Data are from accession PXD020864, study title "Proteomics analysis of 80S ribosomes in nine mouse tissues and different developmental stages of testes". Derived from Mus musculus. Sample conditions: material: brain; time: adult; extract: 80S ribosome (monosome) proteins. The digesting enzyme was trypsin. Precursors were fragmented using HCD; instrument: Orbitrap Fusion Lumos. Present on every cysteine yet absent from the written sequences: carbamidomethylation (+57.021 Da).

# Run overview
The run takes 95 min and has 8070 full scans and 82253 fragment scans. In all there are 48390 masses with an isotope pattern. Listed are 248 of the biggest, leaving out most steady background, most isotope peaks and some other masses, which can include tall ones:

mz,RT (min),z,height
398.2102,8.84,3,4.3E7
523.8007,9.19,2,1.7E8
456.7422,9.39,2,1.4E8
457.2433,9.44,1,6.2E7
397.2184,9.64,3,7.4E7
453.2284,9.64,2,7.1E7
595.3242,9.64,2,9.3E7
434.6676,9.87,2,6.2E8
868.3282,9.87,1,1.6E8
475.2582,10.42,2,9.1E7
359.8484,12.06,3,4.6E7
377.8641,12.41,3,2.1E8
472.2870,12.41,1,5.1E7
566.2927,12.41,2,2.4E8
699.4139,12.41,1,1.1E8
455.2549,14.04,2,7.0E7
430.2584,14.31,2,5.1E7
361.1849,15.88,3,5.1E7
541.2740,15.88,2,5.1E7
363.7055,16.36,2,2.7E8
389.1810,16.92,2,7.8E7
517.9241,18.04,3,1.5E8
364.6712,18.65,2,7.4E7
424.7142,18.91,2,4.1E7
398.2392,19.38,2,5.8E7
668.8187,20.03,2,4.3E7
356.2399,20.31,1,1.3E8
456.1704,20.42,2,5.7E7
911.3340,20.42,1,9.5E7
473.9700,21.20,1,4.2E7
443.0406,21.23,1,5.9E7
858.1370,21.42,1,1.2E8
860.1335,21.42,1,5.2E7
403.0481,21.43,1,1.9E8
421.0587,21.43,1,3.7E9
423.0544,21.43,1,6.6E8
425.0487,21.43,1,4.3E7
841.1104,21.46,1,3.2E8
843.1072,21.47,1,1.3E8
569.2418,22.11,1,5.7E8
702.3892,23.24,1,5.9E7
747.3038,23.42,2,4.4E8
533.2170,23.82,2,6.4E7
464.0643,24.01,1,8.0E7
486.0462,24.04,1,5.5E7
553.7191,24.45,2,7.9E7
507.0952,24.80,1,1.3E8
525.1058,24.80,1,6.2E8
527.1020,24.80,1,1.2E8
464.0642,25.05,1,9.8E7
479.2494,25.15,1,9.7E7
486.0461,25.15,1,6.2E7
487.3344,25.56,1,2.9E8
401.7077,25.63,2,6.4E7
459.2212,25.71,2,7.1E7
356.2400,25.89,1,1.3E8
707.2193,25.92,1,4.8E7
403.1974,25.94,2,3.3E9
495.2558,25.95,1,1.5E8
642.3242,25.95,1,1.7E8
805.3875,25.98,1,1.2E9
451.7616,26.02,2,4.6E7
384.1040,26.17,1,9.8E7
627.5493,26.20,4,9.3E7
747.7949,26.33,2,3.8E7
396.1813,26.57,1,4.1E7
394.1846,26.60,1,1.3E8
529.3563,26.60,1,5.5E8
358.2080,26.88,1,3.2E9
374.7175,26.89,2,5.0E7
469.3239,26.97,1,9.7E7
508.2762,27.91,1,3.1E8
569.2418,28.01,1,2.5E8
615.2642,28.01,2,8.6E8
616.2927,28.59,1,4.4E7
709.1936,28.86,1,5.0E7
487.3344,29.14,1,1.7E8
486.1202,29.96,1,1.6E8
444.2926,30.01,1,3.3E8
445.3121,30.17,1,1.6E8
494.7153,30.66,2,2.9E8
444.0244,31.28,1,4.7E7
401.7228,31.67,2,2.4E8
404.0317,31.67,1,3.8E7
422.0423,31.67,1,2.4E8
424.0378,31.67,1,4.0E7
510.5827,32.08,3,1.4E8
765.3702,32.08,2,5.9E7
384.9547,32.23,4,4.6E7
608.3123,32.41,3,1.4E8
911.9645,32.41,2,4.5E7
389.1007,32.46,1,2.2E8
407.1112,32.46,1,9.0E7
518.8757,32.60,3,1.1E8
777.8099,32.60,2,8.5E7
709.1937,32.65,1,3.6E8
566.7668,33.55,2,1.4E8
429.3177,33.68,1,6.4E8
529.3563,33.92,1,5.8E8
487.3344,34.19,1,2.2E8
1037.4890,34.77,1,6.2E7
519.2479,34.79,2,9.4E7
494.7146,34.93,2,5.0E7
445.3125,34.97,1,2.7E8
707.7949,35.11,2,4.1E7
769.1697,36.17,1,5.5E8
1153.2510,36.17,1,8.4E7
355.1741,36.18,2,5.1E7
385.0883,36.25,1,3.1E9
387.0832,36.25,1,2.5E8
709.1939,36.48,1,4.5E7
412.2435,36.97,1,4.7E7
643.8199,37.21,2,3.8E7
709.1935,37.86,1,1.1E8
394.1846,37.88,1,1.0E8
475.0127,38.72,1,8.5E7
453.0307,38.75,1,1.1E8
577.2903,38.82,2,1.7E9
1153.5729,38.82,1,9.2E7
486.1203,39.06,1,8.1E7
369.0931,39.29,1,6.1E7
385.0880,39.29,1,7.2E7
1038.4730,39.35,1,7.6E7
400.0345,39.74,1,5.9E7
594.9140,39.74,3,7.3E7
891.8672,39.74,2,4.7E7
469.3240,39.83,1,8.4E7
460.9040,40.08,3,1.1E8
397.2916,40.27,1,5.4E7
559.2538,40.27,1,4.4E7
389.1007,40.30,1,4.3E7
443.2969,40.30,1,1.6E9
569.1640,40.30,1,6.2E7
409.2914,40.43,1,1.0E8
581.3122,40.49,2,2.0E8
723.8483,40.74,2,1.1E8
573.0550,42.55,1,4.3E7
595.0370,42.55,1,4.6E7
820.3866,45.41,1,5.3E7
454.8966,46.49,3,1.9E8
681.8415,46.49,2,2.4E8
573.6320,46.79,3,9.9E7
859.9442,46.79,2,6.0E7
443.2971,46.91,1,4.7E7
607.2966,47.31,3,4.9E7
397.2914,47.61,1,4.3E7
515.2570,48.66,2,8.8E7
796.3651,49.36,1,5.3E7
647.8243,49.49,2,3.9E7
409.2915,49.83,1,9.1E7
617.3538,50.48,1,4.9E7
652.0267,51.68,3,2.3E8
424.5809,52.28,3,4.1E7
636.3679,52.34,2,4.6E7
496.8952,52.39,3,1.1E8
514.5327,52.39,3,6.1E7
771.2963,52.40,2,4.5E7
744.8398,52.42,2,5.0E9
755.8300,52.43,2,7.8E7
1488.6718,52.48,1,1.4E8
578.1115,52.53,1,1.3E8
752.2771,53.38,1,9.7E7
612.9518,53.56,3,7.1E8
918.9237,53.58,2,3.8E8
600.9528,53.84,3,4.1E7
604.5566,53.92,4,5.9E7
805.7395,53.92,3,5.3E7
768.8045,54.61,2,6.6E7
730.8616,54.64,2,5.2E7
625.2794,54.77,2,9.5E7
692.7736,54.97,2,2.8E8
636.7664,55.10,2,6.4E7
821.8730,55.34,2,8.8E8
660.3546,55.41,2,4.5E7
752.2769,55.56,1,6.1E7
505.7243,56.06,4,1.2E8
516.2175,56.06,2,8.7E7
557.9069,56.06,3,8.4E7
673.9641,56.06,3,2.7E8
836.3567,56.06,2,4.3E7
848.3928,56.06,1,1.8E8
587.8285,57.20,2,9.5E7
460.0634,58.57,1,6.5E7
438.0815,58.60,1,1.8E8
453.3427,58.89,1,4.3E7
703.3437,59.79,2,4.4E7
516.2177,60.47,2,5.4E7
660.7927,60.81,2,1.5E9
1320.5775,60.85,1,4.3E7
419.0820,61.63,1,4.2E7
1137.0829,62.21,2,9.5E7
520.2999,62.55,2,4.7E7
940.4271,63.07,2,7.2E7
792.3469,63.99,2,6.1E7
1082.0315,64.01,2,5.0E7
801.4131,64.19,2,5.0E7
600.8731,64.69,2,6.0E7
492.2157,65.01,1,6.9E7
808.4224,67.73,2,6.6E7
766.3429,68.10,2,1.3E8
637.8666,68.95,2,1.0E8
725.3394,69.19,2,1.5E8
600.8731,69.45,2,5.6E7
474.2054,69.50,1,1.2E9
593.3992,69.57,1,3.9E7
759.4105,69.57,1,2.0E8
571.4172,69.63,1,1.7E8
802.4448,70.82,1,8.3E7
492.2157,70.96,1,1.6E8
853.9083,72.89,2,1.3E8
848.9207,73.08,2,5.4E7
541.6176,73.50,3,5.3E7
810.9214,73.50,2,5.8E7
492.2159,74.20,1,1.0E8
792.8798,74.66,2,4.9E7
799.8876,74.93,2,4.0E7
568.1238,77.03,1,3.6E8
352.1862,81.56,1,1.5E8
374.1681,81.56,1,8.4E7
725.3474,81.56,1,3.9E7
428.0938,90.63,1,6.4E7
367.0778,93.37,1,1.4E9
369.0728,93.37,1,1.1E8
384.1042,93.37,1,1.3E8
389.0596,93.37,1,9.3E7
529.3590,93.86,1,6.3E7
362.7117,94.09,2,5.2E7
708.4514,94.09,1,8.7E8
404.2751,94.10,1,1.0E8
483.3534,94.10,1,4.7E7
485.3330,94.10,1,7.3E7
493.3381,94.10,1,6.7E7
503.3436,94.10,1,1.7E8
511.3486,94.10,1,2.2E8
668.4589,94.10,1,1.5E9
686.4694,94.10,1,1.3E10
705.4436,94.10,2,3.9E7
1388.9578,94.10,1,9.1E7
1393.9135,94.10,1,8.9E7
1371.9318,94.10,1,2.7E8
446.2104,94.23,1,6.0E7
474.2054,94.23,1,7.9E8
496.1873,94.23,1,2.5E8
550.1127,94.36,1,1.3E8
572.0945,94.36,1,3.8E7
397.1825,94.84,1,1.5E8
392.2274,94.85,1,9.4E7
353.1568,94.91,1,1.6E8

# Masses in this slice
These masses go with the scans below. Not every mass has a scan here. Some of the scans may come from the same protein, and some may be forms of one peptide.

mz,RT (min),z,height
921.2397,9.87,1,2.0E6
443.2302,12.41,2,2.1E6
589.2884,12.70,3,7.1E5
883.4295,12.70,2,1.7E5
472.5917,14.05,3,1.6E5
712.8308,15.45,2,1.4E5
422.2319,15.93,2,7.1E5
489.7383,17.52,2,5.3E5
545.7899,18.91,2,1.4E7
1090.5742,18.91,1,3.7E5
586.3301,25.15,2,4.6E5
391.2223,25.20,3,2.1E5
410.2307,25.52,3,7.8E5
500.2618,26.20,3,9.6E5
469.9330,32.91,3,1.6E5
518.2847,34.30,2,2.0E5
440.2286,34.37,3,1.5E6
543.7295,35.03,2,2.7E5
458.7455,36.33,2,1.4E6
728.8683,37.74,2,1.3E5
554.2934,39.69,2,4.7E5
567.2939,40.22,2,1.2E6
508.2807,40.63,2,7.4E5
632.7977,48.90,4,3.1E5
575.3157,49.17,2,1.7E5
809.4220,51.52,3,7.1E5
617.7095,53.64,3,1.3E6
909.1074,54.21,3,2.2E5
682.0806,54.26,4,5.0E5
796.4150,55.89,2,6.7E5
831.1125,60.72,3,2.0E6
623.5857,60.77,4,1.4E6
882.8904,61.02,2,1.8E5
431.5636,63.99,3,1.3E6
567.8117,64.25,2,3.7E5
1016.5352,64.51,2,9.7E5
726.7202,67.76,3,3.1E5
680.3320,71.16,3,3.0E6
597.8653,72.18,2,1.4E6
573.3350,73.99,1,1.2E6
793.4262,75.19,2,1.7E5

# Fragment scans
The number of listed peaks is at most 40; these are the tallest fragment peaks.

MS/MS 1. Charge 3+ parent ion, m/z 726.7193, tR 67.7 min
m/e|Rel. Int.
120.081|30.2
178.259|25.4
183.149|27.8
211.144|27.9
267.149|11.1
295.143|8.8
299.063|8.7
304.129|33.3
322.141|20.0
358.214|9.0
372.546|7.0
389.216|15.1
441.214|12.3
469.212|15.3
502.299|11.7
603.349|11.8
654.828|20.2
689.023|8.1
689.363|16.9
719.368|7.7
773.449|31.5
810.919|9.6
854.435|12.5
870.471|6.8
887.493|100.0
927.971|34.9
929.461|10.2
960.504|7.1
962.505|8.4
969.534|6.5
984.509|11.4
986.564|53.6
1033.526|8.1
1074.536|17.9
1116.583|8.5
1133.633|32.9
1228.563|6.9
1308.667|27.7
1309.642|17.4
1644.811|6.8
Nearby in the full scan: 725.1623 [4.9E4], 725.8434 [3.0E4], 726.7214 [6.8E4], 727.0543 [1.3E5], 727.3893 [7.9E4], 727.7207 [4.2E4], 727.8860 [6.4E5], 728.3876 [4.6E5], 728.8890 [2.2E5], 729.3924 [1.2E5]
Matches:
* IPIFSAAGLPHNEIAAQICR - fairly confident, 90%
Protein: V-type proton ATPase subunit B, brain isoform (Atp6v1b2, P62814) (or a close relative)
What each peak is: immonium F at 120.081; a2 at 183.149; b2 at 211.144; PIF internal at 358.214; y11^2 at 654.828; y19^3 at 689.023; y19^3 iso1 at 689.363; y15^2 at 810.919; y16^2 at 854.435; y17^2 at 927.971; y8 at 960.504; y18^2 at 984.509; y9 at 1074.536; y11 at 1308.667

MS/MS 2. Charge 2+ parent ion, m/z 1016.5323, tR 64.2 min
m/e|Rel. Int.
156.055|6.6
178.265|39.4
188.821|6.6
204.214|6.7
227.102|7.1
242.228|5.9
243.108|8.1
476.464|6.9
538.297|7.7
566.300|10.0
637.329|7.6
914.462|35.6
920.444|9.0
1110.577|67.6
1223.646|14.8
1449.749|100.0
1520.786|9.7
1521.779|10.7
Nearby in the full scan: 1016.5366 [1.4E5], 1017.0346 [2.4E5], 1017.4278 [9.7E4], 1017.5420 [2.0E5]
Matches:
* GIVNGAAPELPVPTGGPMAGAR - tentative, 60%
* none of these - tentative, 40%
Protein: V-type proton ATPase subunit B, brain isoform (Atp6v1b2, P62814), if the peptide is right
What each peak is: PE internal at 227.102; NGA internal at 243.108; b7-NH3 at 566.300; y10 at 914.462; y12 at 1110.577; y13 at 1223.646; y15 at 1449.749; y16 at 1520.786; y16 iso1 at 1521.779

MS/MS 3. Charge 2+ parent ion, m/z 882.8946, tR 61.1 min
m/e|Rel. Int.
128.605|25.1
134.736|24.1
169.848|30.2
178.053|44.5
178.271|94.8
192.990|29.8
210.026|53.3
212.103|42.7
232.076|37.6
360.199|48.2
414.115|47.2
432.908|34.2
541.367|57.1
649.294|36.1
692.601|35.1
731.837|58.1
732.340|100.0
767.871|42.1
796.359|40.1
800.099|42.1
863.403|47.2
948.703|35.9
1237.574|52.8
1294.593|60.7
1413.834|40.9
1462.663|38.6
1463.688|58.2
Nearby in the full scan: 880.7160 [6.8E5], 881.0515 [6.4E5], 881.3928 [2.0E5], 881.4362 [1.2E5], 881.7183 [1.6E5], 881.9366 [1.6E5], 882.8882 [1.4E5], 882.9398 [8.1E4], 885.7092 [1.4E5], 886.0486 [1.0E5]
Matches:
* ACAPAGPASWFSSDGQR - fairly confident, 90%
Protein: RUN domain-containing protein 3A (Rundc3a, O08576)
What each peak is: b2 at 232.076; y3 at 360.199; y6 at 649.294; y14^2 at 731.837; y14^2 iso1 at 732.340; y7 at 796.359; y11 at 1237.574; y12 at 1294.593; y14 at 1462.663

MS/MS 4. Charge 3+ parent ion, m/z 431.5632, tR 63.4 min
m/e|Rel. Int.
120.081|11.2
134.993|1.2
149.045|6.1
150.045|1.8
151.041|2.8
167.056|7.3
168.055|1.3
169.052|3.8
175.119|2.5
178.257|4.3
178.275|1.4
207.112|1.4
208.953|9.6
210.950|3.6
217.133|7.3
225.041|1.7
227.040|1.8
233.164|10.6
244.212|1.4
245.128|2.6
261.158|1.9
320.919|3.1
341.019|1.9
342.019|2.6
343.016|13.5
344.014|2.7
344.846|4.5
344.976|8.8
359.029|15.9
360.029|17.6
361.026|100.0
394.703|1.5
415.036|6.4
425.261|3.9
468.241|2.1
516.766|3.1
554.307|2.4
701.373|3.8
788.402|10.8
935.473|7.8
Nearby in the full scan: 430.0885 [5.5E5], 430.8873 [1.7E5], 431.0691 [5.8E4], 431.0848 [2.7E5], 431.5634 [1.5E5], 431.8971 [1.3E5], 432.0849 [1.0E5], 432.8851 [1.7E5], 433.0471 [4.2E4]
Matches:
* FLPFSFEHIR - confident, 99%
Protein: V-type proton ATPase 116 kDa subunit a 1 (Atp6v0a1, Q9Z1G4)
What each peak is: immonium F at 120.081; y1 at 175.119; a2 at 233.164; b2 at 261.158; y8^3 at 344.846; y6^2 at 394.703; y3 at 425.261; y7^2 at 468.241; y8^2 at 516.766; y4 at 554.307; y5 at 701.373; y6 at 788.402; y7 at 935.473

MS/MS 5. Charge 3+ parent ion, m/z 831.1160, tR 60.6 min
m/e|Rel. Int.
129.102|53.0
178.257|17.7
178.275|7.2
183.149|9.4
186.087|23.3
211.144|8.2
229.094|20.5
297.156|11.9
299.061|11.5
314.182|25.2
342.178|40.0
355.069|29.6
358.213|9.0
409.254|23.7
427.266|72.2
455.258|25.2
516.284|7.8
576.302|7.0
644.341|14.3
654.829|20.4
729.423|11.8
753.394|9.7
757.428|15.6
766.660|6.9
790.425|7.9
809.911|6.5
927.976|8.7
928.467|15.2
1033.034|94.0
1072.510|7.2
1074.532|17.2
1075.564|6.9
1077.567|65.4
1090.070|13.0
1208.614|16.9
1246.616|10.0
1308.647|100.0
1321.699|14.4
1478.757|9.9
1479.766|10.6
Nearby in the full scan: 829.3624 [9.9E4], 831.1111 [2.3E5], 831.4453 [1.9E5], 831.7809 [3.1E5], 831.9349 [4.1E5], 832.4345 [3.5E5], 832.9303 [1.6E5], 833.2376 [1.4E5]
Relative to scan 1, the neutral mass is about 313.19 Da heavier. Shared peaks include scan 1's y9, y11, y11^2 and y17^2.
Matches:
* GQKIPIFSAAGLPHNEIAAQICR - fairly confident, 90%
Protein: V-type proton ATPase subunit B, brain isoform (Atp6v1b2, P62814) (or a close relative)
What each peak is: IP-CO internal at 183.149; b2 at 186.087; IP internal at 211.144; b3-NH3 at 297.156; b3 at 314.182; PIF internal at 358.213; b4-H2O at 409.254; b4 at 427.266; PIFSA internal at 516.284; y11^2 at 654.829; y17^2 at 927.976; y19^2 at 1033.034; y9 at 1074.532; y11 at 1308.647; y13 at 1478.757; y13 iso1 at 1479.766

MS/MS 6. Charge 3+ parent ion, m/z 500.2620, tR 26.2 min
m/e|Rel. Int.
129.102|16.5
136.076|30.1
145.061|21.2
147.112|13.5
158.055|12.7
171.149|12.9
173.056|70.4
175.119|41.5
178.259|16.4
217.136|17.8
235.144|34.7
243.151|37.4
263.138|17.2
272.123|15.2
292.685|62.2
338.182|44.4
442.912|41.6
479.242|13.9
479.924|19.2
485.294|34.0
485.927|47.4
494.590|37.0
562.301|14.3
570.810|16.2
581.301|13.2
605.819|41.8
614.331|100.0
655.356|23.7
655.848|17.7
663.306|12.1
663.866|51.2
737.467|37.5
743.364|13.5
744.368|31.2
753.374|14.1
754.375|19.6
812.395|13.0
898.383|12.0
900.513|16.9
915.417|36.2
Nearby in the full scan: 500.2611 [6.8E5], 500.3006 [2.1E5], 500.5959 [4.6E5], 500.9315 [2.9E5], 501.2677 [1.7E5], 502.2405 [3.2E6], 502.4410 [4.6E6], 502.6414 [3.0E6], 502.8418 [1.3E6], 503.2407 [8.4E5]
Matches:
* (carb)-EVSAAREEVPGRR - fairly confident, 90%
Protein: V-type proton ATPase subunit B, brain isoform (Atp6v1b2, P62814) (or a close relative)
What each peak is: a1 at 145.061; b1 at 173.056; y1 at 175.119; y4^2 at 243.151; b2 at 272.123; y5^2 at 292.685; y12^3 at 442.912; y4 at 485.294; precursor-NH3^3 at 494.590; y10-NH3^2 at 562.301; y10^2 at 570.810; y11-NH3^2 at 605.819; y11^2 at 614.331; y12-NH3^2 at 655.356; y12^2 at 663.866; b8-NH3 at 898.383; b8 at 915.417

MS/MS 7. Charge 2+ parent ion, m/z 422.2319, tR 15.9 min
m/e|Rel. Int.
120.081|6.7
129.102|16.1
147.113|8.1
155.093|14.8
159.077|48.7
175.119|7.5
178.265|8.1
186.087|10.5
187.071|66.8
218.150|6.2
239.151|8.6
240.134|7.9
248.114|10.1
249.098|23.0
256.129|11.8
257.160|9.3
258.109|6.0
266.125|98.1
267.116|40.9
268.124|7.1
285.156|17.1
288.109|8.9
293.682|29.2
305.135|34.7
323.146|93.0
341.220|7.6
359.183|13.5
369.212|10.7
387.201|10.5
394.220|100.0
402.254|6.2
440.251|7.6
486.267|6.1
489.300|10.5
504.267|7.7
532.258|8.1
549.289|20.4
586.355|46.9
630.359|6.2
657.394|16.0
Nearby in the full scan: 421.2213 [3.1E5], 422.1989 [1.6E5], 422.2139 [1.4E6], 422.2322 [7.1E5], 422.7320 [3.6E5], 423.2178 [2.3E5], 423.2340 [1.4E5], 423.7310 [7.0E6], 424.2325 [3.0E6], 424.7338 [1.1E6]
Matches:
* DAAPSALAK - confident, 99%
Protein: Copine-6 (Cpne6, Q9Z140)
What each peak is: y1-H2O at 129.102; y1 at 147.113; a2 at 159.077; b2 at 187.071; y2 at 218.150; AAP internal at 240.134; APS internal at 256.129; b3 at 258.109; y6^2 at 293.682; PSAL internal at 369.212; PSALA internal at 440.251; y5 at 489.300; y6 at 586.355; y7 at 657.394

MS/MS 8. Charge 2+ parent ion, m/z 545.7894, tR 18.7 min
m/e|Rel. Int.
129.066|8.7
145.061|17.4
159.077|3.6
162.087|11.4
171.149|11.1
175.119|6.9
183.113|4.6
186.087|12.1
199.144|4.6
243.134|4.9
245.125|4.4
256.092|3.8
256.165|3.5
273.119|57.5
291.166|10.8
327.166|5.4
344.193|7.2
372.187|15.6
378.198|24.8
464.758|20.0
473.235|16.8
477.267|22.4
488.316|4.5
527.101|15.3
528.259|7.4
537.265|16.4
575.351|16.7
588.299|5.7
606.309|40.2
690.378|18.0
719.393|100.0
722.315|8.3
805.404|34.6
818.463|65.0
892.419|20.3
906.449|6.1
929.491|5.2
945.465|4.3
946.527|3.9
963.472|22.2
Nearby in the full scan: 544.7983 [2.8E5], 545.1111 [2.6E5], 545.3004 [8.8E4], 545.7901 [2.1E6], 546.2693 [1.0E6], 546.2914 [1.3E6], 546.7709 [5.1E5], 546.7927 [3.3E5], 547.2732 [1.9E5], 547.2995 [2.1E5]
Matches:
* SGQVLEVSGSK - confident, 99%
Protein: V-type proton ATPase subunit B, brain isoform (Atp6v1b2, P62814)
What each peak is: b2 at 145.061; LE internal at 243.134; a3 at 245.125; b3-NH3 at 256.092; b3 at 273.119; y3 at 291.166; a4 at 344.193; b4 at 372.187; y4 at 378.198; y9-H2O^2 at 464.758; y5 at 477.267; y6-H2O at 588.299; y6 at 606.309; y7 at 719.393; y8 at 818.463; y9-NH3 at 929.491; y9 at 946.527
Another precursor seems to contribute: GAGTDDSTLVR (2+), giving b2 at 129.066; y1 at 175.119; b3 at 186.087; y4 at 488.316; y5 at 575.351; y6 at 690.378; y7 at 805.404; y8 at 906.449; y9 at 963.472

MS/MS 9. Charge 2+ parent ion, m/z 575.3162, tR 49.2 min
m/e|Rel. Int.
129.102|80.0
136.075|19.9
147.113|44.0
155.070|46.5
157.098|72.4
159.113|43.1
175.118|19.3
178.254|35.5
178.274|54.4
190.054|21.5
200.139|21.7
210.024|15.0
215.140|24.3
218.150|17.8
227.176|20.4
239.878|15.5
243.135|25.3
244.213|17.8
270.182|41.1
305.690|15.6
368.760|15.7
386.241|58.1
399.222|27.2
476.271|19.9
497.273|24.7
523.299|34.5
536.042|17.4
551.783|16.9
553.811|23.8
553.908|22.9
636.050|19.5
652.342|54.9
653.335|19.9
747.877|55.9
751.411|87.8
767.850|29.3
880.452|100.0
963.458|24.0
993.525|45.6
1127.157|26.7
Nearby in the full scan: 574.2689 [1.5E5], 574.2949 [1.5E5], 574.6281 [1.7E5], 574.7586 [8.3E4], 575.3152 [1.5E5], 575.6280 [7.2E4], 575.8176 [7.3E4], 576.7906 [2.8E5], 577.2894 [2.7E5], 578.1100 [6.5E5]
Matches:
* (carb)-LLEVEHPAAK - fairly confident, 90%
Protein: T-complex protein 1 subunit alpha (Tcp1, P11983)
What each peak is: a1 at 129.102; y1 at 147.113; b1 at 157.098; y2-H2O at 200.139; LE-CO internal at 215.140; y2 at 218.150; LE internal at 243.135; b2 at 270.182; y4 at 386.241; b3 at 399.222; y9^2 at 497.273; y5 at 523.299; y6 at 652.342; y7 at 751.411; y8 at 880.452

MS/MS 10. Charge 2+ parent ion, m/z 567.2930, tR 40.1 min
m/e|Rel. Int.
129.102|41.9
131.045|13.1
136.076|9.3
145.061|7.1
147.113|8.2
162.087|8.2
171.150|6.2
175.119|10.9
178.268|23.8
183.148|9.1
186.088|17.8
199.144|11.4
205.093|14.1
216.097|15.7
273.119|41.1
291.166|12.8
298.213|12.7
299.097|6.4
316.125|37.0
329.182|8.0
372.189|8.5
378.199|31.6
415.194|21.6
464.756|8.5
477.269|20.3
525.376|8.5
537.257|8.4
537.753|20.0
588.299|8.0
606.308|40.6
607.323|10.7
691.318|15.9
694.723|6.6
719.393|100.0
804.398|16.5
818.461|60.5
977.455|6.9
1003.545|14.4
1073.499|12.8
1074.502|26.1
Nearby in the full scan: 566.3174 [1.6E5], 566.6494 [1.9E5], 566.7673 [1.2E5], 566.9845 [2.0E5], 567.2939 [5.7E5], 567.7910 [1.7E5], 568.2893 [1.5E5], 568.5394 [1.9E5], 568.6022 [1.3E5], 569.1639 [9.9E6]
Against scan 8, the neutral mass is about 43.01 Da heavier. Recurring here: scan 8's y3, y4, y5, y6, y7 and y8. Moved by the same mass: that scan's b3 to 316.125, b4 to 415.194.
Matches:
* (carb)-SGQVLEVSGSK - fairly confident, 85%
* none of these - doubtful, 15%
Protein: V-type proton ATPase subunit B, brain isoform (Atp6v1b2, P62814)
What each peak is: y1-H2O at 129.102; b1 at 131.045; SG internal at 145.061; y1 at 147.113; GQ internal at 186.088; y3 at 291.166; b3-NH3 at 299.097; b3 at 316.125; y4 at 378.199; b4 at 415.194; y9-H2O^2 at 464.756; y5 at 477.269; y6-H2O at 588.299; y6 at 606.308; y7 at 719.393; y8 at 818.461; y10 at 1003.545

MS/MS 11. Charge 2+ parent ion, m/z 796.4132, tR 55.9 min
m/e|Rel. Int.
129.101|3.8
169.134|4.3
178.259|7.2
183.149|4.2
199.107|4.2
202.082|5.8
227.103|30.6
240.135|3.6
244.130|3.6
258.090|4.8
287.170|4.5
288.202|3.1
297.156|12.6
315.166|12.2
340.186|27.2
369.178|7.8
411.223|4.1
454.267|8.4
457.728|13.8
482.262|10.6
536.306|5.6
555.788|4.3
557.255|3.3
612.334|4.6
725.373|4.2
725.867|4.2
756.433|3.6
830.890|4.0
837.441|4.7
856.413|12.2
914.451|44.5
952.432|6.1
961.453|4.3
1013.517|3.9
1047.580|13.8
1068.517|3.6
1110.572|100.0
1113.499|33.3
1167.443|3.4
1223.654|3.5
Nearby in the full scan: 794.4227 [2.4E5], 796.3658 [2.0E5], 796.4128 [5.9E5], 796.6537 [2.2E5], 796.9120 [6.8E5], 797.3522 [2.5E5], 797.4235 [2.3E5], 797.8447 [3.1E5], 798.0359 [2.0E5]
Matches:
* AAPELPVPTGGPMAGAR - fairly confident, 90%
Protein: V-type proton ATPase subunit B, brain isoform (Atp6v1b2, P62814)
What each peak is: PT internal at 199.107; PE internal at 227.103; b3 at 240.135; PEL internal at 340.186; b4 at 369.178; APEL internal at 411.223; a5 at 454.267; y10^2 at 457.728; b5 at 482.262; PELPV internal at 536.306; y12^2 at 555.788; y13^2 at 612.334; y15^2 at 725.373; y10 at 914.451; y11 at 1013.517; y12 at 1110.572; y13 at 1223.654

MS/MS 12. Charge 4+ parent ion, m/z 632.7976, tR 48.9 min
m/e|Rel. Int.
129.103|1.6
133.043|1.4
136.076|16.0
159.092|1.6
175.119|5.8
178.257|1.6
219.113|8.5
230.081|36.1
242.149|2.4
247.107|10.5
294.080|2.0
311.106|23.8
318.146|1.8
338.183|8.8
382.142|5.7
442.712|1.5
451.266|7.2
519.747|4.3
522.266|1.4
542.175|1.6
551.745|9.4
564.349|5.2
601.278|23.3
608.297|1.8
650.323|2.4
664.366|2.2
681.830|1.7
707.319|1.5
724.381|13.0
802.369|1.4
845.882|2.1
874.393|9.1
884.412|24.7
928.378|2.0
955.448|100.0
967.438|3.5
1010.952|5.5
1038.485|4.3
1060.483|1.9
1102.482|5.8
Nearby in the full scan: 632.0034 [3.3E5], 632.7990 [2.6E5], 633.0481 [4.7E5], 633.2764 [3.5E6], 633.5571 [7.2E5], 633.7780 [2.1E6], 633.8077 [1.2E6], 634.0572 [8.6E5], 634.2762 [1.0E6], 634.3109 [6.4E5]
Matches:
* LGKADETKDEQFEQCVQNFNK - tentative, 60%
* none of these - tentative, 40%
Protein: Myc box-dependent-interacting protein 1 (Bin1, O08539), if the peptide is right
What each peak is: y1-H2O at 129.103; immonium C(cam) at 133.043; y4 at 522.266; b11^2 at 608.297; y5 at 650.323; b12^2 at 681.830
Another precursor seems to contribute: YM(ox)ACCLLYR (2+), giving y1 at 175.119; b2 at 311.106; y2 at 338.183; b3 at 382.142; y3 at 451.266; b4 at 542.175; y4 at 564.349; y5 at 724.381; y6 at 884.412; b7 at 928.378; y7 at 955.448; y8 at 1102.482

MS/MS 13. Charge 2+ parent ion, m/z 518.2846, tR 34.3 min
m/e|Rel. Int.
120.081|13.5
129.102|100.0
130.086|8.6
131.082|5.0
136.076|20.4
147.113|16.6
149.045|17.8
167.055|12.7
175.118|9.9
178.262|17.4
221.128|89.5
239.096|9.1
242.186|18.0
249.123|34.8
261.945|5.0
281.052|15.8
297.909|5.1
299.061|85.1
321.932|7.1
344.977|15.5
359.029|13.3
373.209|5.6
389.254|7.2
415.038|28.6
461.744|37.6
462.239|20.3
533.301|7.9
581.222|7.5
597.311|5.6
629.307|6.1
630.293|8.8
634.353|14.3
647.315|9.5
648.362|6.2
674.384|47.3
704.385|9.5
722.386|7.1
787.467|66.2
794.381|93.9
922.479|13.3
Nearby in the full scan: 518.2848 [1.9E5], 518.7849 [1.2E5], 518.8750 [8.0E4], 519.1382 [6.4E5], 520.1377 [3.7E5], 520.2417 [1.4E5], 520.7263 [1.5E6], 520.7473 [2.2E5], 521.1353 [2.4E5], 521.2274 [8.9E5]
Matches:
* LKFQGWEK - confident, 98%
Protein: Receptor-type tyrosine-protein phosphatase zeta (Ptprz1, B9EKR1)
What each peak is: immonium F at 120.081; y1-H2O at 129.102; y1-NH3 at 130.086; y1 at 147.113; b2 at 242.186; b3 at 389.254; y7^2 at 461.744; y3 at 462.239; y5-H2O at 629.307; y5-NH3 at 630.293; y5 at 647.315; y6 at 794.381; y7 at 922.479

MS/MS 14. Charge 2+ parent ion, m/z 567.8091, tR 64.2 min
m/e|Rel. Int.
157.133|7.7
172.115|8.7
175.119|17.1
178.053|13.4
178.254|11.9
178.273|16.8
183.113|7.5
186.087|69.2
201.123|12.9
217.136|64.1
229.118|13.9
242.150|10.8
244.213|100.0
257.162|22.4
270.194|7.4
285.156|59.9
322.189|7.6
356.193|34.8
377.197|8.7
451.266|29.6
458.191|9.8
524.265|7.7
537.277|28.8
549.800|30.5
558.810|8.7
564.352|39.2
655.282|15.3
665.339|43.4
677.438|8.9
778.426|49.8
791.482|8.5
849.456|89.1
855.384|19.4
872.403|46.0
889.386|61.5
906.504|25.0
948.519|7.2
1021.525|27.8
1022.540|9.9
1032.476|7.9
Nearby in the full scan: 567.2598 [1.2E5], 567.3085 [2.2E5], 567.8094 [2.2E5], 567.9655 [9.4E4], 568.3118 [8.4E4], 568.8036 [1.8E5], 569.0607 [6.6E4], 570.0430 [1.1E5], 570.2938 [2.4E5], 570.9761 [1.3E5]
Matches:
* LDDNLLYLR - confident, 99%
Protein: Large ribosomal subunit protein bL19m (Mrpl19, Q9D338)
What each peak is: y1 at 175.119; a2 at 201.123; b2 at 229.118; y2-H2O at 270.194; y3 at 451.266; b4 at 458.191; precursor-H2O^2 at 558.810; y4 at 564.352; y5 at 677.438; y6 at 791.482; y7 at 906.504; y8 at 1021.525

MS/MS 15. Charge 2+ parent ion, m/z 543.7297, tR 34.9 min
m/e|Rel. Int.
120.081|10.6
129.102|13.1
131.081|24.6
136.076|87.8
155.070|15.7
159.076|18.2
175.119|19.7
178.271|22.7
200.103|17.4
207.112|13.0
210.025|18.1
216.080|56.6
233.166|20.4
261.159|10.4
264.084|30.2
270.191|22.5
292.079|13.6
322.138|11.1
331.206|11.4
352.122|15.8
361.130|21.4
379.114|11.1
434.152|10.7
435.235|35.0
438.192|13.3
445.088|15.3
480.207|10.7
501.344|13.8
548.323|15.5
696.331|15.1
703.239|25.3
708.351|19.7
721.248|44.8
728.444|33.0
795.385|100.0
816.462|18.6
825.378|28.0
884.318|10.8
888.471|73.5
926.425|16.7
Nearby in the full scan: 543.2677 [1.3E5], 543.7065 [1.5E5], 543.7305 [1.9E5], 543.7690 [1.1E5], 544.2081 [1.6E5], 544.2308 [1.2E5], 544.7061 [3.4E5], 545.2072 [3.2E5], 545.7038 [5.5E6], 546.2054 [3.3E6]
Matches:
* CMSCLPYR - confident, 99%
Protein: Receptor-type tyrosine-protein phosphatase zeta (Ptprz1, B9EKR1)
What each peak is: immonium Y at 136.076; y1 at 175.119; a2 at 264.084; b2 at 292.079; b3 at 379.114; y3 at 435.235; y4 at 548.323; y5 at 708.351; y6 at 795.385; y7 at 926.425

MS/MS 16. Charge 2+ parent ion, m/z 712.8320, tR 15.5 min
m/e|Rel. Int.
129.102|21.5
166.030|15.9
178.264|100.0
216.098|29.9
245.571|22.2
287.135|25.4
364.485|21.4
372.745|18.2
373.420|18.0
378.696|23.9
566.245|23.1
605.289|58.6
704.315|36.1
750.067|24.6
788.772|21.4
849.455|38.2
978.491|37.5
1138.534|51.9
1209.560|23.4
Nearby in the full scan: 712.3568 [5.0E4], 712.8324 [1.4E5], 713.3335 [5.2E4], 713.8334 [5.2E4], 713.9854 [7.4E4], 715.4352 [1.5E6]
Matches:
* TNACEGKENFVR - fairly confident, 90%
Protein: Neuroendocrine convertase 2 (Pcsk2, P21661)
What each peak is: b2 at 216.098; b3 at 287.135; y10^2 at 605.289; precursor-NH3^2 at 704.315; y7 at 849.455; y8 at 978.491; y9 at 1138.534; y10 at 1209.560

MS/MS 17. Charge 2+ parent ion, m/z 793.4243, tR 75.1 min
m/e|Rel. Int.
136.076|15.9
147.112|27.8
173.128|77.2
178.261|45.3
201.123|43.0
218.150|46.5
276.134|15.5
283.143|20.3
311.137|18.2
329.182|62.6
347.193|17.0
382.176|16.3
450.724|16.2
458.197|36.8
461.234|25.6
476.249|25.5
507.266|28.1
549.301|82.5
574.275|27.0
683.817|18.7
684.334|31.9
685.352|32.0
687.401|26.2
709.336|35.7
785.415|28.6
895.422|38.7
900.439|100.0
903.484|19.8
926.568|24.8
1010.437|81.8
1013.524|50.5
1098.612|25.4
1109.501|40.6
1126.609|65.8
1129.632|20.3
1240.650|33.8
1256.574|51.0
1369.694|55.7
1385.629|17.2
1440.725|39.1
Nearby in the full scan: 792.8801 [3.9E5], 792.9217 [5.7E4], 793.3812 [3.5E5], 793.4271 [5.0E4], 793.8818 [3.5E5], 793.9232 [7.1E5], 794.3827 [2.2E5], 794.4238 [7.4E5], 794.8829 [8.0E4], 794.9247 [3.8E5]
Matches:
* KEGLDEVAGIINEAK - fairly confident, 90%
Protein: Cytoskeleton-associated protein 5 (Ckap5, A2AGT5)
What each peak is: y1 at 147.112; y2-NH3 at 201.123; y2 at 218.150; y3-H2O at 329.182; y3 at 347.193; y4 at 461.234; y6 at 687.401; y14-NH3 at 1440.725
Another precursor seems to contribute: SIQFVDWCPTGFK (2+), giving b4 at 476.249; y5 at 549.301; y6 at 709.336; y8 at 1010.437; y9 at 1109.501; y10 at 1256.574

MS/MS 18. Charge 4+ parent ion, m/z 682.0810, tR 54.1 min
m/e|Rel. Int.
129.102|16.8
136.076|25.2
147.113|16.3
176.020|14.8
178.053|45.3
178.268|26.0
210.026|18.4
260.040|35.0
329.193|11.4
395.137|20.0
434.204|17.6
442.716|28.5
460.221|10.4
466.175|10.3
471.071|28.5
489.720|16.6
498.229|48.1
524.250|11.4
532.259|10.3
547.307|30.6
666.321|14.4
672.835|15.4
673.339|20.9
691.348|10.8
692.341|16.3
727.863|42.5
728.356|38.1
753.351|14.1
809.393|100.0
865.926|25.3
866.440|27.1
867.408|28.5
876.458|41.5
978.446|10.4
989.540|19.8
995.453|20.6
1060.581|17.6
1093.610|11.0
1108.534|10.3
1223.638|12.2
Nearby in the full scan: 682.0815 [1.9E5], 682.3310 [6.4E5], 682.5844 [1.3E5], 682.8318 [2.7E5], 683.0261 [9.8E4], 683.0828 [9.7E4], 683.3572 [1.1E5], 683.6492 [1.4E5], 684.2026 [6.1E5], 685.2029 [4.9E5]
Matches:
* KDHADVSNQLYACYAIGKDVQAMK - confident, 99%
Protein: V-type proton ATPase subunit B, brain isoform (Atp6v1b2, P62814)
What each peak is: y1-H2O at 129.102; immonium Y at 136.076; y1 at 147.113; YAC internal at 395.137; b8^2 at 434.204; y4-NH3 at 460.221; ACYA internal at 466.175; b9-NH3^2 at 489.720; b9^2 at 498.229; b6 at 666.321; y6-H2O at 673.339; y6 at 691.348; y12^2 at 692.341; y13^2 at 727.863; b7 at 753.351; y14^2 at 809.393; y15^2 at 865.926; b8 at 867.408; y8 at 876.458; y9 at 989.540; b9 at 995.453; y10 at 1060.581; b10 at 1108.534; y11 at 1223.638

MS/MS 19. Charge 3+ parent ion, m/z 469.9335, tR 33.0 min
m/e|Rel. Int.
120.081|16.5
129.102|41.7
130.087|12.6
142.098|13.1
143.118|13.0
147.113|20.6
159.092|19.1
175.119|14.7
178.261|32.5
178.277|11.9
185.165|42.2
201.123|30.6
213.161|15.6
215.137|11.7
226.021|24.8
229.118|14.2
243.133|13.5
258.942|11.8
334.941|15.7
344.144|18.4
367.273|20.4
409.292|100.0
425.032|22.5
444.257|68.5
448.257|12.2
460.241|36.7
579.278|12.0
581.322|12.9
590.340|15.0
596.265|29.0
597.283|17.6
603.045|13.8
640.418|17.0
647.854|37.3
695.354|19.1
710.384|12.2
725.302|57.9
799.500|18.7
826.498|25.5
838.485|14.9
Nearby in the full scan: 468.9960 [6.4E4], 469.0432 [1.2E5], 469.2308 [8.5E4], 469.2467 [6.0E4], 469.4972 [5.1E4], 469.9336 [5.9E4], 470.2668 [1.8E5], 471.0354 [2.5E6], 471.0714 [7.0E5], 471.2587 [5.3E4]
Matches:
* IDDLIKLHPESK - confident, 99%
Protein: T-complex protein 1 subunit alpha (Tcp1, P11983)
What each peak is: y1-H2O at 129.102; y1-NH3 at 130.087; y1 at 147.113; a2 at 201.123; b2 at 229.118; b3 at 344.144; y4 at 460.241; y10^2 at 590.340; y11^2 at 647.854; y6 at 710.384; y7 at 838.485

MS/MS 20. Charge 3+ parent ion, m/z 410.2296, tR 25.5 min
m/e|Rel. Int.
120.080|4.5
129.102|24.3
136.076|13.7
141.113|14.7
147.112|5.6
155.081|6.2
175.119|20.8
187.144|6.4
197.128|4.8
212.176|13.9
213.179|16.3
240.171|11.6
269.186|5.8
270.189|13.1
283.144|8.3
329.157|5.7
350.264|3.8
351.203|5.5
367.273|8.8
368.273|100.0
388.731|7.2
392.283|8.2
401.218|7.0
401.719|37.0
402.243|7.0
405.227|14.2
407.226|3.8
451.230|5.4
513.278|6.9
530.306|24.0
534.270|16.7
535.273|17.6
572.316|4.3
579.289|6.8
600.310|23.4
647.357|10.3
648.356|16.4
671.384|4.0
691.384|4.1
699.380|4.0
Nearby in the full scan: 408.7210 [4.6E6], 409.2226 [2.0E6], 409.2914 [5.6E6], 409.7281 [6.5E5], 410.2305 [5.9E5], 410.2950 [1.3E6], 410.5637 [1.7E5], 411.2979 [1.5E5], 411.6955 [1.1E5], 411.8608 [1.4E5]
Matches:
* GRDLTGVQNLR - confident, 99%
Protein: Spectrin alpha chain, non-erythrocytic 1 (Sptan1, P16546)
What each peak is: y1 at 175.119; b3 at 329.157; y3 at 402.243; y4-NH3 at 513.278; y4 at 530.306; a6 at 572.316; b6 at 600.310; a7 at 671.384; b7 at 699.380

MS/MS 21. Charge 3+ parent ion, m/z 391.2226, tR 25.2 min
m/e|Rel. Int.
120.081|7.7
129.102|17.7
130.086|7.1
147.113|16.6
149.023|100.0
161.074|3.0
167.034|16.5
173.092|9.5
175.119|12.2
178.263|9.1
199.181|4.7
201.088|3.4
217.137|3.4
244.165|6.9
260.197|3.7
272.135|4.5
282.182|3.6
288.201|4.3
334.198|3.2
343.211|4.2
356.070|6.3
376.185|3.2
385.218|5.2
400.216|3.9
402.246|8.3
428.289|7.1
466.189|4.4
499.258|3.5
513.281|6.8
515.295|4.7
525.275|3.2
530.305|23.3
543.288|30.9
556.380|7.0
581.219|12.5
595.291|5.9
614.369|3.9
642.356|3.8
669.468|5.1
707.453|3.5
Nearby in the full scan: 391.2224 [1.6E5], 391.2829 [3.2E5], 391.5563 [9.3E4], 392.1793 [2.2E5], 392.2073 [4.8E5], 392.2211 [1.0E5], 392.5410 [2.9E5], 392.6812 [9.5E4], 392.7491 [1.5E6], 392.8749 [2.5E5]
Compared with scan 20, this peptide measures about 57.02 Da lighter. The peaks in common include that scan's y1, y3 and y4. Moved by the same mass: scan 20's b3 to 272.135 (b2 here), b6 to 543.288 (b5 here), b7 to 642.356 (b6 here).
Matches:
* RDLTGVQNLR - confident, 99%
Protein: Spectrin alpha chain, non-erythrocytic 1 (Sptan1, P16546)
What each peak is: y1 at 175.119; b2 at 272.135; y2 at 288.201; b3 at 385.218; y3 at 402.246; y4-NH3 at 513.281; a5 at 515.295; b5-H2O at 525.275; y4 at 530.305; b5 at 543.288; b6 at 642.356

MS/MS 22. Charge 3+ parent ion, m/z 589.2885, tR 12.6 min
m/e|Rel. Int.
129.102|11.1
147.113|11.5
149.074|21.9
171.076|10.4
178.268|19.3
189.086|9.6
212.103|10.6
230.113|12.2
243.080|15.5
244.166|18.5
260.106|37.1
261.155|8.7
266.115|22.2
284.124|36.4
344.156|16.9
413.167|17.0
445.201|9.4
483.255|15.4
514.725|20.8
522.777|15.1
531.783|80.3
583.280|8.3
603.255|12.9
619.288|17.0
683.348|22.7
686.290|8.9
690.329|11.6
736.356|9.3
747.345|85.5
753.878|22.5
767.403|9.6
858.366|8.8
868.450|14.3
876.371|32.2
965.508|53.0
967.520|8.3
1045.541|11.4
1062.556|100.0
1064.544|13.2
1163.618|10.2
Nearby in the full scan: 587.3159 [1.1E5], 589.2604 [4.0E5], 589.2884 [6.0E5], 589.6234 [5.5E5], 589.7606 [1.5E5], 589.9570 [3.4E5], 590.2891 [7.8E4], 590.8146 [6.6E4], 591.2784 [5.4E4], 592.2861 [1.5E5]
Matches:
* MQTNQTPPTYNKTNK - confident, 99%
Protein: V-type proton ATPase 116 kDa subunit a 1 (Atp6v0a1, Q9Z1G4)
What each peak is: y1-H2O at 129.102; y1 at 147.113; QT-H2O internal at 212.103; QT internal at 230.113; b2-NH3 at 243.080; b2 at 260.106; y2 at 261.155; QTN internal at 344.156; TNQT internal at 445.201; y8^2 at 483.255; y9-H2O^2 at 522.777; y9^2 at 531.783; precursor-H2O^3 at 583.280; b5 at 603.255; b6-H2O at 686.290; y13^2 at 753.878; y6 at 767.403; y7 at 868.450; y8 at 965.508; y9-NH3 at 1045.541; y9 at 1062.556

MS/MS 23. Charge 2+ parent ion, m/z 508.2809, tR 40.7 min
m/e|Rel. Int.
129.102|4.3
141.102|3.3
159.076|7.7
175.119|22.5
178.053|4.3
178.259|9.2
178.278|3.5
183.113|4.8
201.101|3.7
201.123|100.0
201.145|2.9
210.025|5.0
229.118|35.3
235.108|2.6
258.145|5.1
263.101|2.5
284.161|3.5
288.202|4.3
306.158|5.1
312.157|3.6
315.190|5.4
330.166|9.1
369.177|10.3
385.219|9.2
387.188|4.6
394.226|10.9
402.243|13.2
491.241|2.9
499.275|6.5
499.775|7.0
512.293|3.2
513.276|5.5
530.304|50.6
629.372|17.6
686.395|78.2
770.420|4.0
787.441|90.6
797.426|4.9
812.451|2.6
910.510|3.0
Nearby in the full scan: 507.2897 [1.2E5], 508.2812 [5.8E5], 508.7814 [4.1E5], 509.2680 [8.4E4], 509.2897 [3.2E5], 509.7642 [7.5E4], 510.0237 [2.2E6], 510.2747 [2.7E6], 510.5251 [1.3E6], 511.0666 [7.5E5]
Compared with scan 21, the neutral mass is about 156.10 Da lighter. The peaks in common include that scan's y1, y2, y3 and y4. Shifted by that mass: scan 21's b3 to 229.118 (b2 here), b5 to 387.188 (b4 here).
Matches:
* DLTGVQNLR - confident, 99%
Protein: Spectrin alpha chain, non-erythrocytic 1 (Sptan1, P16546)
What each peak is: TG internal at 159.076; y1 at 175.119; a2 at 201.123; b2 at 229.118; TGV internal at 258.145; y2 at 288.202; b3-H2O at 312.157; y5^2 at 315.190; b3 at 330.166; b4-H2O at 369.177; y3-NH3 at 385.219; b4 at 387.188; y7^2 at 394.226; y3 at 402.243; precursor-H2O^2 at 499.275; precursor-H2O^2 iso1 at 499.775; y4-H2O at 512.293; y4-NH3 at 513.276; y4 at 530.304; y5 at 629.372; y6 at 686.395; y7-NH3 at 770.420; y7 at 787.441

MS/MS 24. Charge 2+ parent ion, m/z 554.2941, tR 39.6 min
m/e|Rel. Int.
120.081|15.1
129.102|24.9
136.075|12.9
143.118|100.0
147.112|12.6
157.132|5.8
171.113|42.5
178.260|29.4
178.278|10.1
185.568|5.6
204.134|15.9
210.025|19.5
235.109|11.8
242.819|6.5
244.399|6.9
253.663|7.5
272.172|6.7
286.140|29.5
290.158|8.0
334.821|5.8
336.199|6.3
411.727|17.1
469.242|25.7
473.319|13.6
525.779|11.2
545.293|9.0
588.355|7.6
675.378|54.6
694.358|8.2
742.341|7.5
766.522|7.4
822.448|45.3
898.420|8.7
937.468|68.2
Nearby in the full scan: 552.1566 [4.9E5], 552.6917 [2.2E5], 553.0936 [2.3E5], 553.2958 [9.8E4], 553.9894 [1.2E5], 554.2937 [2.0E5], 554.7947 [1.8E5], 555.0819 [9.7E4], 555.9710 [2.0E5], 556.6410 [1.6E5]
Matches:
* GLDFSDRIGK - confident, 99%
Protein: Dynactin subunit 2 (Dctn2, Q99KJ8)
What each peak is: immonium F at 120.081; y1-H2O at 129.102; a2 at 143.118; y1 at 147.112; b2 at 171.113; y2 at 204.134; FS internal at 235.109; b3 at 286.140; y7^2 at 411.727; y8^2 at 469.242; y4 at 473.319; y9^2 at 525.779; precursor-H2O^2 at 545.293; y6 at 675.378; y7 at 822.448; y8 at 937.468

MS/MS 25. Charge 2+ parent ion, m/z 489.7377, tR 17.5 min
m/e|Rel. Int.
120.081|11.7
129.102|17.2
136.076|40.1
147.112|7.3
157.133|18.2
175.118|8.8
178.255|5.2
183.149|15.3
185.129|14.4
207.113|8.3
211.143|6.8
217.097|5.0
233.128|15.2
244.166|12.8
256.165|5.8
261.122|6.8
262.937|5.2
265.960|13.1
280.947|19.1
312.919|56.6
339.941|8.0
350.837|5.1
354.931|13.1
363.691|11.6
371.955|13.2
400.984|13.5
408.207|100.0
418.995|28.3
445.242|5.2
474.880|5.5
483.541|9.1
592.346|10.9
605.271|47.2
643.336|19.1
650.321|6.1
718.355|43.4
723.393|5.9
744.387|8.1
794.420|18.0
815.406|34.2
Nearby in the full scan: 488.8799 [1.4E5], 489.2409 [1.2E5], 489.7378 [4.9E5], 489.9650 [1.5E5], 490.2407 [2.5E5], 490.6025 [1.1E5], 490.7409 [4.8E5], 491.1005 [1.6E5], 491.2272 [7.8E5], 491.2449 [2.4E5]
Matches:
* YPICNSPK - confident, 99%
Protein: Receptor-type tyrosine-protein phosphatase zeta (Ptprz1, B9EKR1)
What each peak is: y1-H2O at 129.102; immonium Y at 136.076; y1 at 147.112; PI-CO internal at 183.149; PI internal at 211.143; a2 at 233.128; y2 at 244.166; b2 at 261.122; y7^2 at 408.207; y4 at 445.242; y5 at 605.271; y6 at 718.355; y7 at 815.406

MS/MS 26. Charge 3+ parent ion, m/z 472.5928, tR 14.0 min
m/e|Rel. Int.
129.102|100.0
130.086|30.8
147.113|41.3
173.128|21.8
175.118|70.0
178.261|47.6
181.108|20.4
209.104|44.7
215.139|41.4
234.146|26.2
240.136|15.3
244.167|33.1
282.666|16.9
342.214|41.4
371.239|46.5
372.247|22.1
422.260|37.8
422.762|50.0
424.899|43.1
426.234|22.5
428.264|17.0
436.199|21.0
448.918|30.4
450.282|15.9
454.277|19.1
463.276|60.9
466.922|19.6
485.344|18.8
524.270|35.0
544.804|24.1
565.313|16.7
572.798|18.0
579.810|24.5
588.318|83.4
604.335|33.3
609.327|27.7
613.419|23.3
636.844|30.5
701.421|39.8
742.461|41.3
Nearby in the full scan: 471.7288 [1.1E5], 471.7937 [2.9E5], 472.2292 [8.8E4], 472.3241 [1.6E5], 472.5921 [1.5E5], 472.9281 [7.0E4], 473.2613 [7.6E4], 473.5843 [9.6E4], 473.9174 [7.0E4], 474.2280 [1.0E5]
Matches:
* AHKLDNKDLFSK - confident, 99%
Protein: Copine-6 (Cpne6, Q9Z140)
What each peak is: y1-H2O at 129.102; y1-NH3 at 130.086; y1 at 147.113; a2 at 181.108; b2 at 209.104; y2 at 234.146; y7^2 at 426.234; y11^3 at 448.918; b4 at 450.282; precursor-NH3^3 at 466.922; b5 at 565.313; y10^2 at 604.335; y5 at 609.327

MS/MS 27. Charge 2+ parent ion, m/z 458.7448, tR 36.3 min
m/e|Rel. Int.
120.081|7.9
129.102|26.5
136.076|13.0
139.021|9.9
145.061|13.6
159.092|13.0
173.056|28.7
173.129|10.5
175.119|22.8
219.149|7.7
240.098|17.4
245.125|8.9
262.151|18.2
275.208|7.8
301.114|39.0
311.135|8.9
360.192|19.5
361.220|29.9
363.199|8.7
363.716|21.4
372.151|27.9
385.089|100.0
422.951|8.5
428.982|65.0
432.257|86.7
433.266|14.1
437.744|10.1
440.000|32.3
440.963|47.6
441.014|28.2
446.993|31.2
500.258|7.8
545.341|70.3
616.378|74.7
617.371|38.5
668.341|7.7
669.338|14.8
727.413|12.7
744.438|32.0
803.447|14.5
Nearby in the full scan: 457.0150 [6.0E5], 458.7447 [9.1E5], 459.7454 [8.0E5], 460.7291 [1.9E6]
Matches:
* (carb)-EQALAVSR - fairly confident, 90%
Protein: V-type proton ATPase subunit B, brain isoform (Atp6v1b2, P62814)
What each peak is: a1 at 145.061; b1 at 173.056; y1 at 175.119; y2-NH3 at 245.125; y2 at 262.151; b2 at 301.114; y3 at 361.220; y7-H2O^2 at 363.716; b3 at 372.151; y4 at 432.257; y5 at 545.341; y6 at 616.378; y7-NH3 at 727.413; y7 at 744.438

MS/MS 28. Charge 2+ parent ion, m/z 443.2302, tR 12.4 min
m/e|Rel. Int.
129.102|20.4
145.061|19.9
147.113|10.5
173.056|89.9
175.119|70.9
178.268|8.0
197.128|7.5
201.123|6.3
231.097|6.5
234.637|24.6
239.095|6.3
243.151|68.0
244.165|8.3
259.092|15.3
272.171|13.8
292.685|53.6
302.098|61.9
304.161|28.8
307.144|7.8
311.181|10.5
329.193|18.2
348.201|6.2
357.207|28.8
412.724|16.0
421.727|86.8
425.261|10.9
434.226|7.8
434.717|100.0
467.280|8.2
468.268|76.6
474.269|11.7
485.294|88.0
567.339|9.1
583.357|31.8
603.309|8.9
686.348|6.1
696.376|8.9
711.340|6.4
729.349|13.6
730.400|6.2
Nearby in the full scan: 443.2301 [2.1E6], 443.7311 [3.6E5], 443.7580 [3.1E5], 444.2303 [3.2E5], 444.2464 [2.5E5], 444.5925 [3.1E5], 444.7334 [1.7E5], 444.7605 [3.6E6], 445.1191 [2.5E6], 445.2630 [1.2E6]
Compared with scan 6, this peptide measures about 613.32 Da lighter. The peaks in common include scan 6's b1, y1, y4, y4^2 and y5^2. Moved by the same mass, divided by the ion's charge: scan 6's b8 to 302.098 (b2 here), y12^2 to 357.207 (y6^2 here).
Matches:
* (carb)-EEVPGRR - fairly confident, 90%
Protein: V-type proton ATPase subunit B, brain isoform (Atp6v1b2, P62814) (or a close relative)
What each peak is: a1 at 145.061; b1 at 173.056; y1 at 175.119; VP internal at 197.128; y4-NH3^2 at 234.637; y4^2 at 243.151; y5^2 at 292.685; b2 at 302.098; PGR internal at 311.181; y6-H2O^2 at 348.201; y6^2 at 357.207; precursor-H2O^2 at 434.226; precursor-NH3^2 at 434.717; y4-H2O at 467.280; y4-NH3 at 468.268; y4 at 485.294; y5-NH3 at 567.339; y6-NH3 at 696.376; b6 at 711.340

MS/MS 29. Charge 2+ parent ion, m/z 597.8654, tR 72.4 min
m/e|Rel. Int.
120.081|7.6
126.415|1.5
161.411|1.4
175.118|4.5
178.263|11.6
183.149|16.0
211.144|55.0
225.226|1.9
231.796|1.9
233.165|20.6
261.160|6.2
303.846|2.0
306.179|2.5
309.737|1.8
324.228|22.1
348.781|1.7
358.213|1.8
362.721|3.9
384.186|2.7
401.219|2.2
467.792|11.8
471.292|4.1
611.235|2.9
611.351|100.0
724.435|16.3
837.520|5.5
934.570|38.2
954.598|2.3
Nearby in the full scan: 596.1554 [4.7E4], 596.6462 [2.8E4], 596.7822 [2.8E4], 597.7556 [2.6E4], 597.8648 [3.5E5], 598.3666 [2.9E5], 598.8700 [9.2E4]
Matches:
* FIPLIPIPER - confident, 99%
Protein: Contactin-1 (Cntn1, P12960)
What each peak is: immonium F at 120.081; y1 at 175.118; IP-CO internal at 183.149; IP internal at 211.144; a2 at 233.165; b2 at 261.160; y5^2 at 306.179; IPL internal at 324.228; b3 at 358.213; y6^2 at 362.721; y3-NH3 at 384.186; y3 at 401.219; y8^2 at 467.792; b4 at 471.292; y5 at 611.351; y6 at 724.435; y7 at 837.520; y8 at 934.570

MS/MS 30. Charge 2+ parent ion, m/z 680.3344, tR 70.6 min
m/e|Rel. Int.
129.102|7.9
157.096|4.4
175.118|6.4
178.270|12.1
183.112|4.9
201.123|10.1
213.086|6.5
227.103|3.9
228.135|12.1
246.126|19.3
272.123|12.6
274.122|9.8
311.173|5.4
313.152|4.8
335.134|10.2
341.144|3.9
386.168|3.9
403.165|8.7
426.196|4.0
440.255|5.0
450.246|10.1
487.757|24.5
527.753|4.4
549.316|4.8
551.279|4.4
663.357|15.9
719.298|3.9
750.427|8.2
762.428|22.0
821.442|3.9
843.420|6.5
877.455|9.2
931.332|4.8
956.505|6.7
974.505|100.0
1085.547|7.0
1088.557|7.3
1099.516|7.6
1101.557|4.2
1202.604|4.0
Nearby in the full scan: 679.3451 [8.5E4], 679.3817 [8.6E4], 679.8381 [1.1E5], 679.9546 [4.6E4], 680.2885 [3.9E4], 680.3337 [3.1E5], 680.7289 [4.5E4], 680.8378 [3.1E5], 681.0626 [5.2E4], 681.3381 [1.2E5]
Matches:
* (carb)-DLNPDVNVFQR - fairly confident, 85%
* none of these - doubtful, 15%
Protein: V-type proton ATPase 116 kDa subunit a 1 (Atp6v0a1, Q9Z1G4)
What each peak is: y1 at 175.118; PD internal at 213.086; LN internal at 228.135; b2 at 272.123; b3 at 386.168; NPDV internal at 426.196; y3 at 450.246; y8^2 at 487.757; y4 at 549.316; y5 at 663.357; y6 at 762.428; y7 at 877.455; y8-H2O at 956.505; y8 at 974.505; y9 at 1088.557

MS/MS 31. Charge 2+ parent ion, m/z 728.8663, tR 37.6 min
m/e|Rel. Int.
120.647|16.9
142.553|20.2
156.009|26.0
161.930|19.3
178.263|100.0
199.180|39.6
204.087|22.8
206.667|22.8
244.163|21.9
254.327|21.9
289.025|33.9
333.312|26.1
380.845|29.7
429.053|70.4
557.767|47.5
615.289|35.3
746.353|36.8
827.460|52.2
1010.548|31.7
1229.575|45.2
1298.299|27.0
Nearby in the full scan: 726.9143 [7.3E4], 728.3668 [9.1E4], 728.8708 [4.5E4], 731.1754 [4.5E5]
Matches:
* LLDGDDGPLRCPK isolated at M+1 - leaning, 80%
* none of these - doubtful, 20%
Protein: Copine-6 (Cpne6, Q9Z140), if the peptide is right
What each peak is: a2 at 199.180; y2 at 244.163; y10^2 at 557.767; y11^2 at 615.289; y7 at 827.460; y11 at 1229.575

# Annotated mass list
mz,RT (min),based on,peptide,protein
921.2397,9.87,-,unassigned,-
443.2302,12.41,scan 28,(carb)-EEVPGRR,Atp6v1b2 (or a close relative)
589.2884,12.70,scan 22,MQTNQTPPTYNKTNK,Atp6v0a1
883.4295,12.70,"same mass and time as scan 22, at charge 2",MQTNQTPPTYNKTNK,Atp6v0a1
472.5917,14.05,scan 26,AHKLDNKDLFSK,Cpne6
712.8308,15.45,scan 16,TNACEGKENFVR,Pcsk2
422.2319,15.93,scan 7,DAAPSALAK,Cpne6
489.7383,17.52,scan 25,YPICNSPK,Ptprz1
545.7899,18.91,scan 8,SGQVLEVSGSK,Atp6v1b2
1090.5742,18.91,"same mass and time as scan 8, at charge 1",SGQVLEVSGSK,Atp6v1b2
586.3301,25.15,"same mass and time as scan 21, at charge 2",RDLTGVQNLR,Sptan1
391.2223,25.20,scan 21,RDLTGVQNLR,Sptan1
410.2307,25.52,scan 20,GRDLTGVQNLR,Sptan1
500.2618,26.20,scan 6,(carb)-EVSAAREEVPGRR,Atp6v1b2 (or a close relative)
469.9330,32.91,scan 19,IDDLIKLHPESK,Tcp1
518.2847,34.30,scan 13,LKFQGWEK,Ptprz1
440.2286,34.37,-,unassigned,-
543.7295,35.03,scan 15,CMSCLPYR,Ptprz1
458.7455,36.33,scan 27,(carb)-EQALAVSR,Atp6v1b2
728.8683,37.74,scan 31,LLDGDDGPLRCPK isolated at M+1 (uncertain),"Cpne6, if the peptide is right"
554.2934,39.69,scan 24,GLDFSDRIGK,Dctn2
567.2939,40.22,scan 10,(carb)-SGQVLEVSGSK,Atp6v1b2
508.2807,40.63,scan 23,DLTGVQNLR,Sptan1
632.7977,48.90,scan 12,LGKADETKDEQFEQCVQNFNK (uncertain),"Bin1, if the peptide is right"
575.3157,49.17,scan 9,(carb)-LLEVEHPAAK,Tcp1
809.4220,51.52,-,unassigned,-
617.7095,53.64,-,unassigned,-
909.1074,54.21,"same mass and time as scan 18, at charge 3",KDHADVSNQLYACYAIGKDVQAMK,Atp6v1b2
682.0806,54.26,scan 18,KDHADVSNQLYACYAIGKDVQAMK,Atp6v1b2
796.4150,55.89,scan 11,AAPELPVPTGGPMAGAR,Atp6v1b2
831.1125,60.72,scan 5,GQKIPIFSAAGLPHNEIAAQICR,Atp6v1b2 (or a close relative)
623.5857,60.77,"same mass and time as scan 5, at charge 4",GQKIPIFSAAGLPHNEIAAQICR,Atp6v1b2 (or a close relative)
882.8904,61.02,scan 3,ACAPAGPASWFSSDGQR,Rundc3a
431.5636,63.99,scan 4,FLPFSFEHIR,Atp6v0a1
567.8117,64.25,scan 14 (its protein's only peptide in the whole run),LDDNLLYLR,Mrpl19 (rests on one peptide)
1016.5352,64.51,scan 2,GIVNGAAPELPVPTGGPMAGAR (uncertain),"Atp6v1b2, if the peptide is right"
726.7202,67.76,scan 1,IPIFSAAGLPHNEIAAQICR,Atp6v1b2 (or a close relative)
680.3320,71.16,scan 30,(carb)-DLNPDVNVFQR,Atp6v0a1
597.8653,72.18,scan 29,FIPLIPIPER,Cntn1
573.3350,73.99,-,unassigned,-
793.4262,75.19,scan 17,KEGLDEVAGIINEAK,Ckap5

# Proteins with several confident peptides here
- Scans 1, 5, 6, 8, 10, 11, 18, 27 and 28: 8 peptides of V-type proton ATPase subunit B, brain isoform (Atp6v1b2, P62814). These scans cover residues 13-37, 83-93, 186-208, 309-321 and 413-436 of its 511 residues. 4 of the peptides could also come from a close relative. Scan 2 may belong here too.
- Scans 4, 22 and 30: 3 peptides of V-type proton ATPase 116 kDa subunit a 1 (Atp6v0a1, Q9Z1G4). These scans cover residues 39-49, 362-376 and 824-833 of its 839 residues.
- Scans 7 and 26: 2 peptides of Copine-6 (Cpne6, Q9Z140). These scans cover residues 160-171 and 512-520 of its 557 residues. Scan 31 may belong here too.
- Scans 9 and 19: 2 peptides of T-complex protein 1 subunit alpha (Tcp1, P11983). These scans cover residues 64-73 and 527-538 of its 556 residues.
- Scans 13, 15 and 25: 3 peptides of Receptor-type tyrosine-protein phosphatase zeta (Ptprz1, B9EKR1). These scans cover residues 53-60, 80-87 and 1448-1455 of its 2312 residues.
- Scans 20, 21 and 23: 3 peptides of Spectrin alpha chain, non-erythrocytic 1 (Sptan1, P16546). These scans cover residues 1793-1803 of its 2472 residues.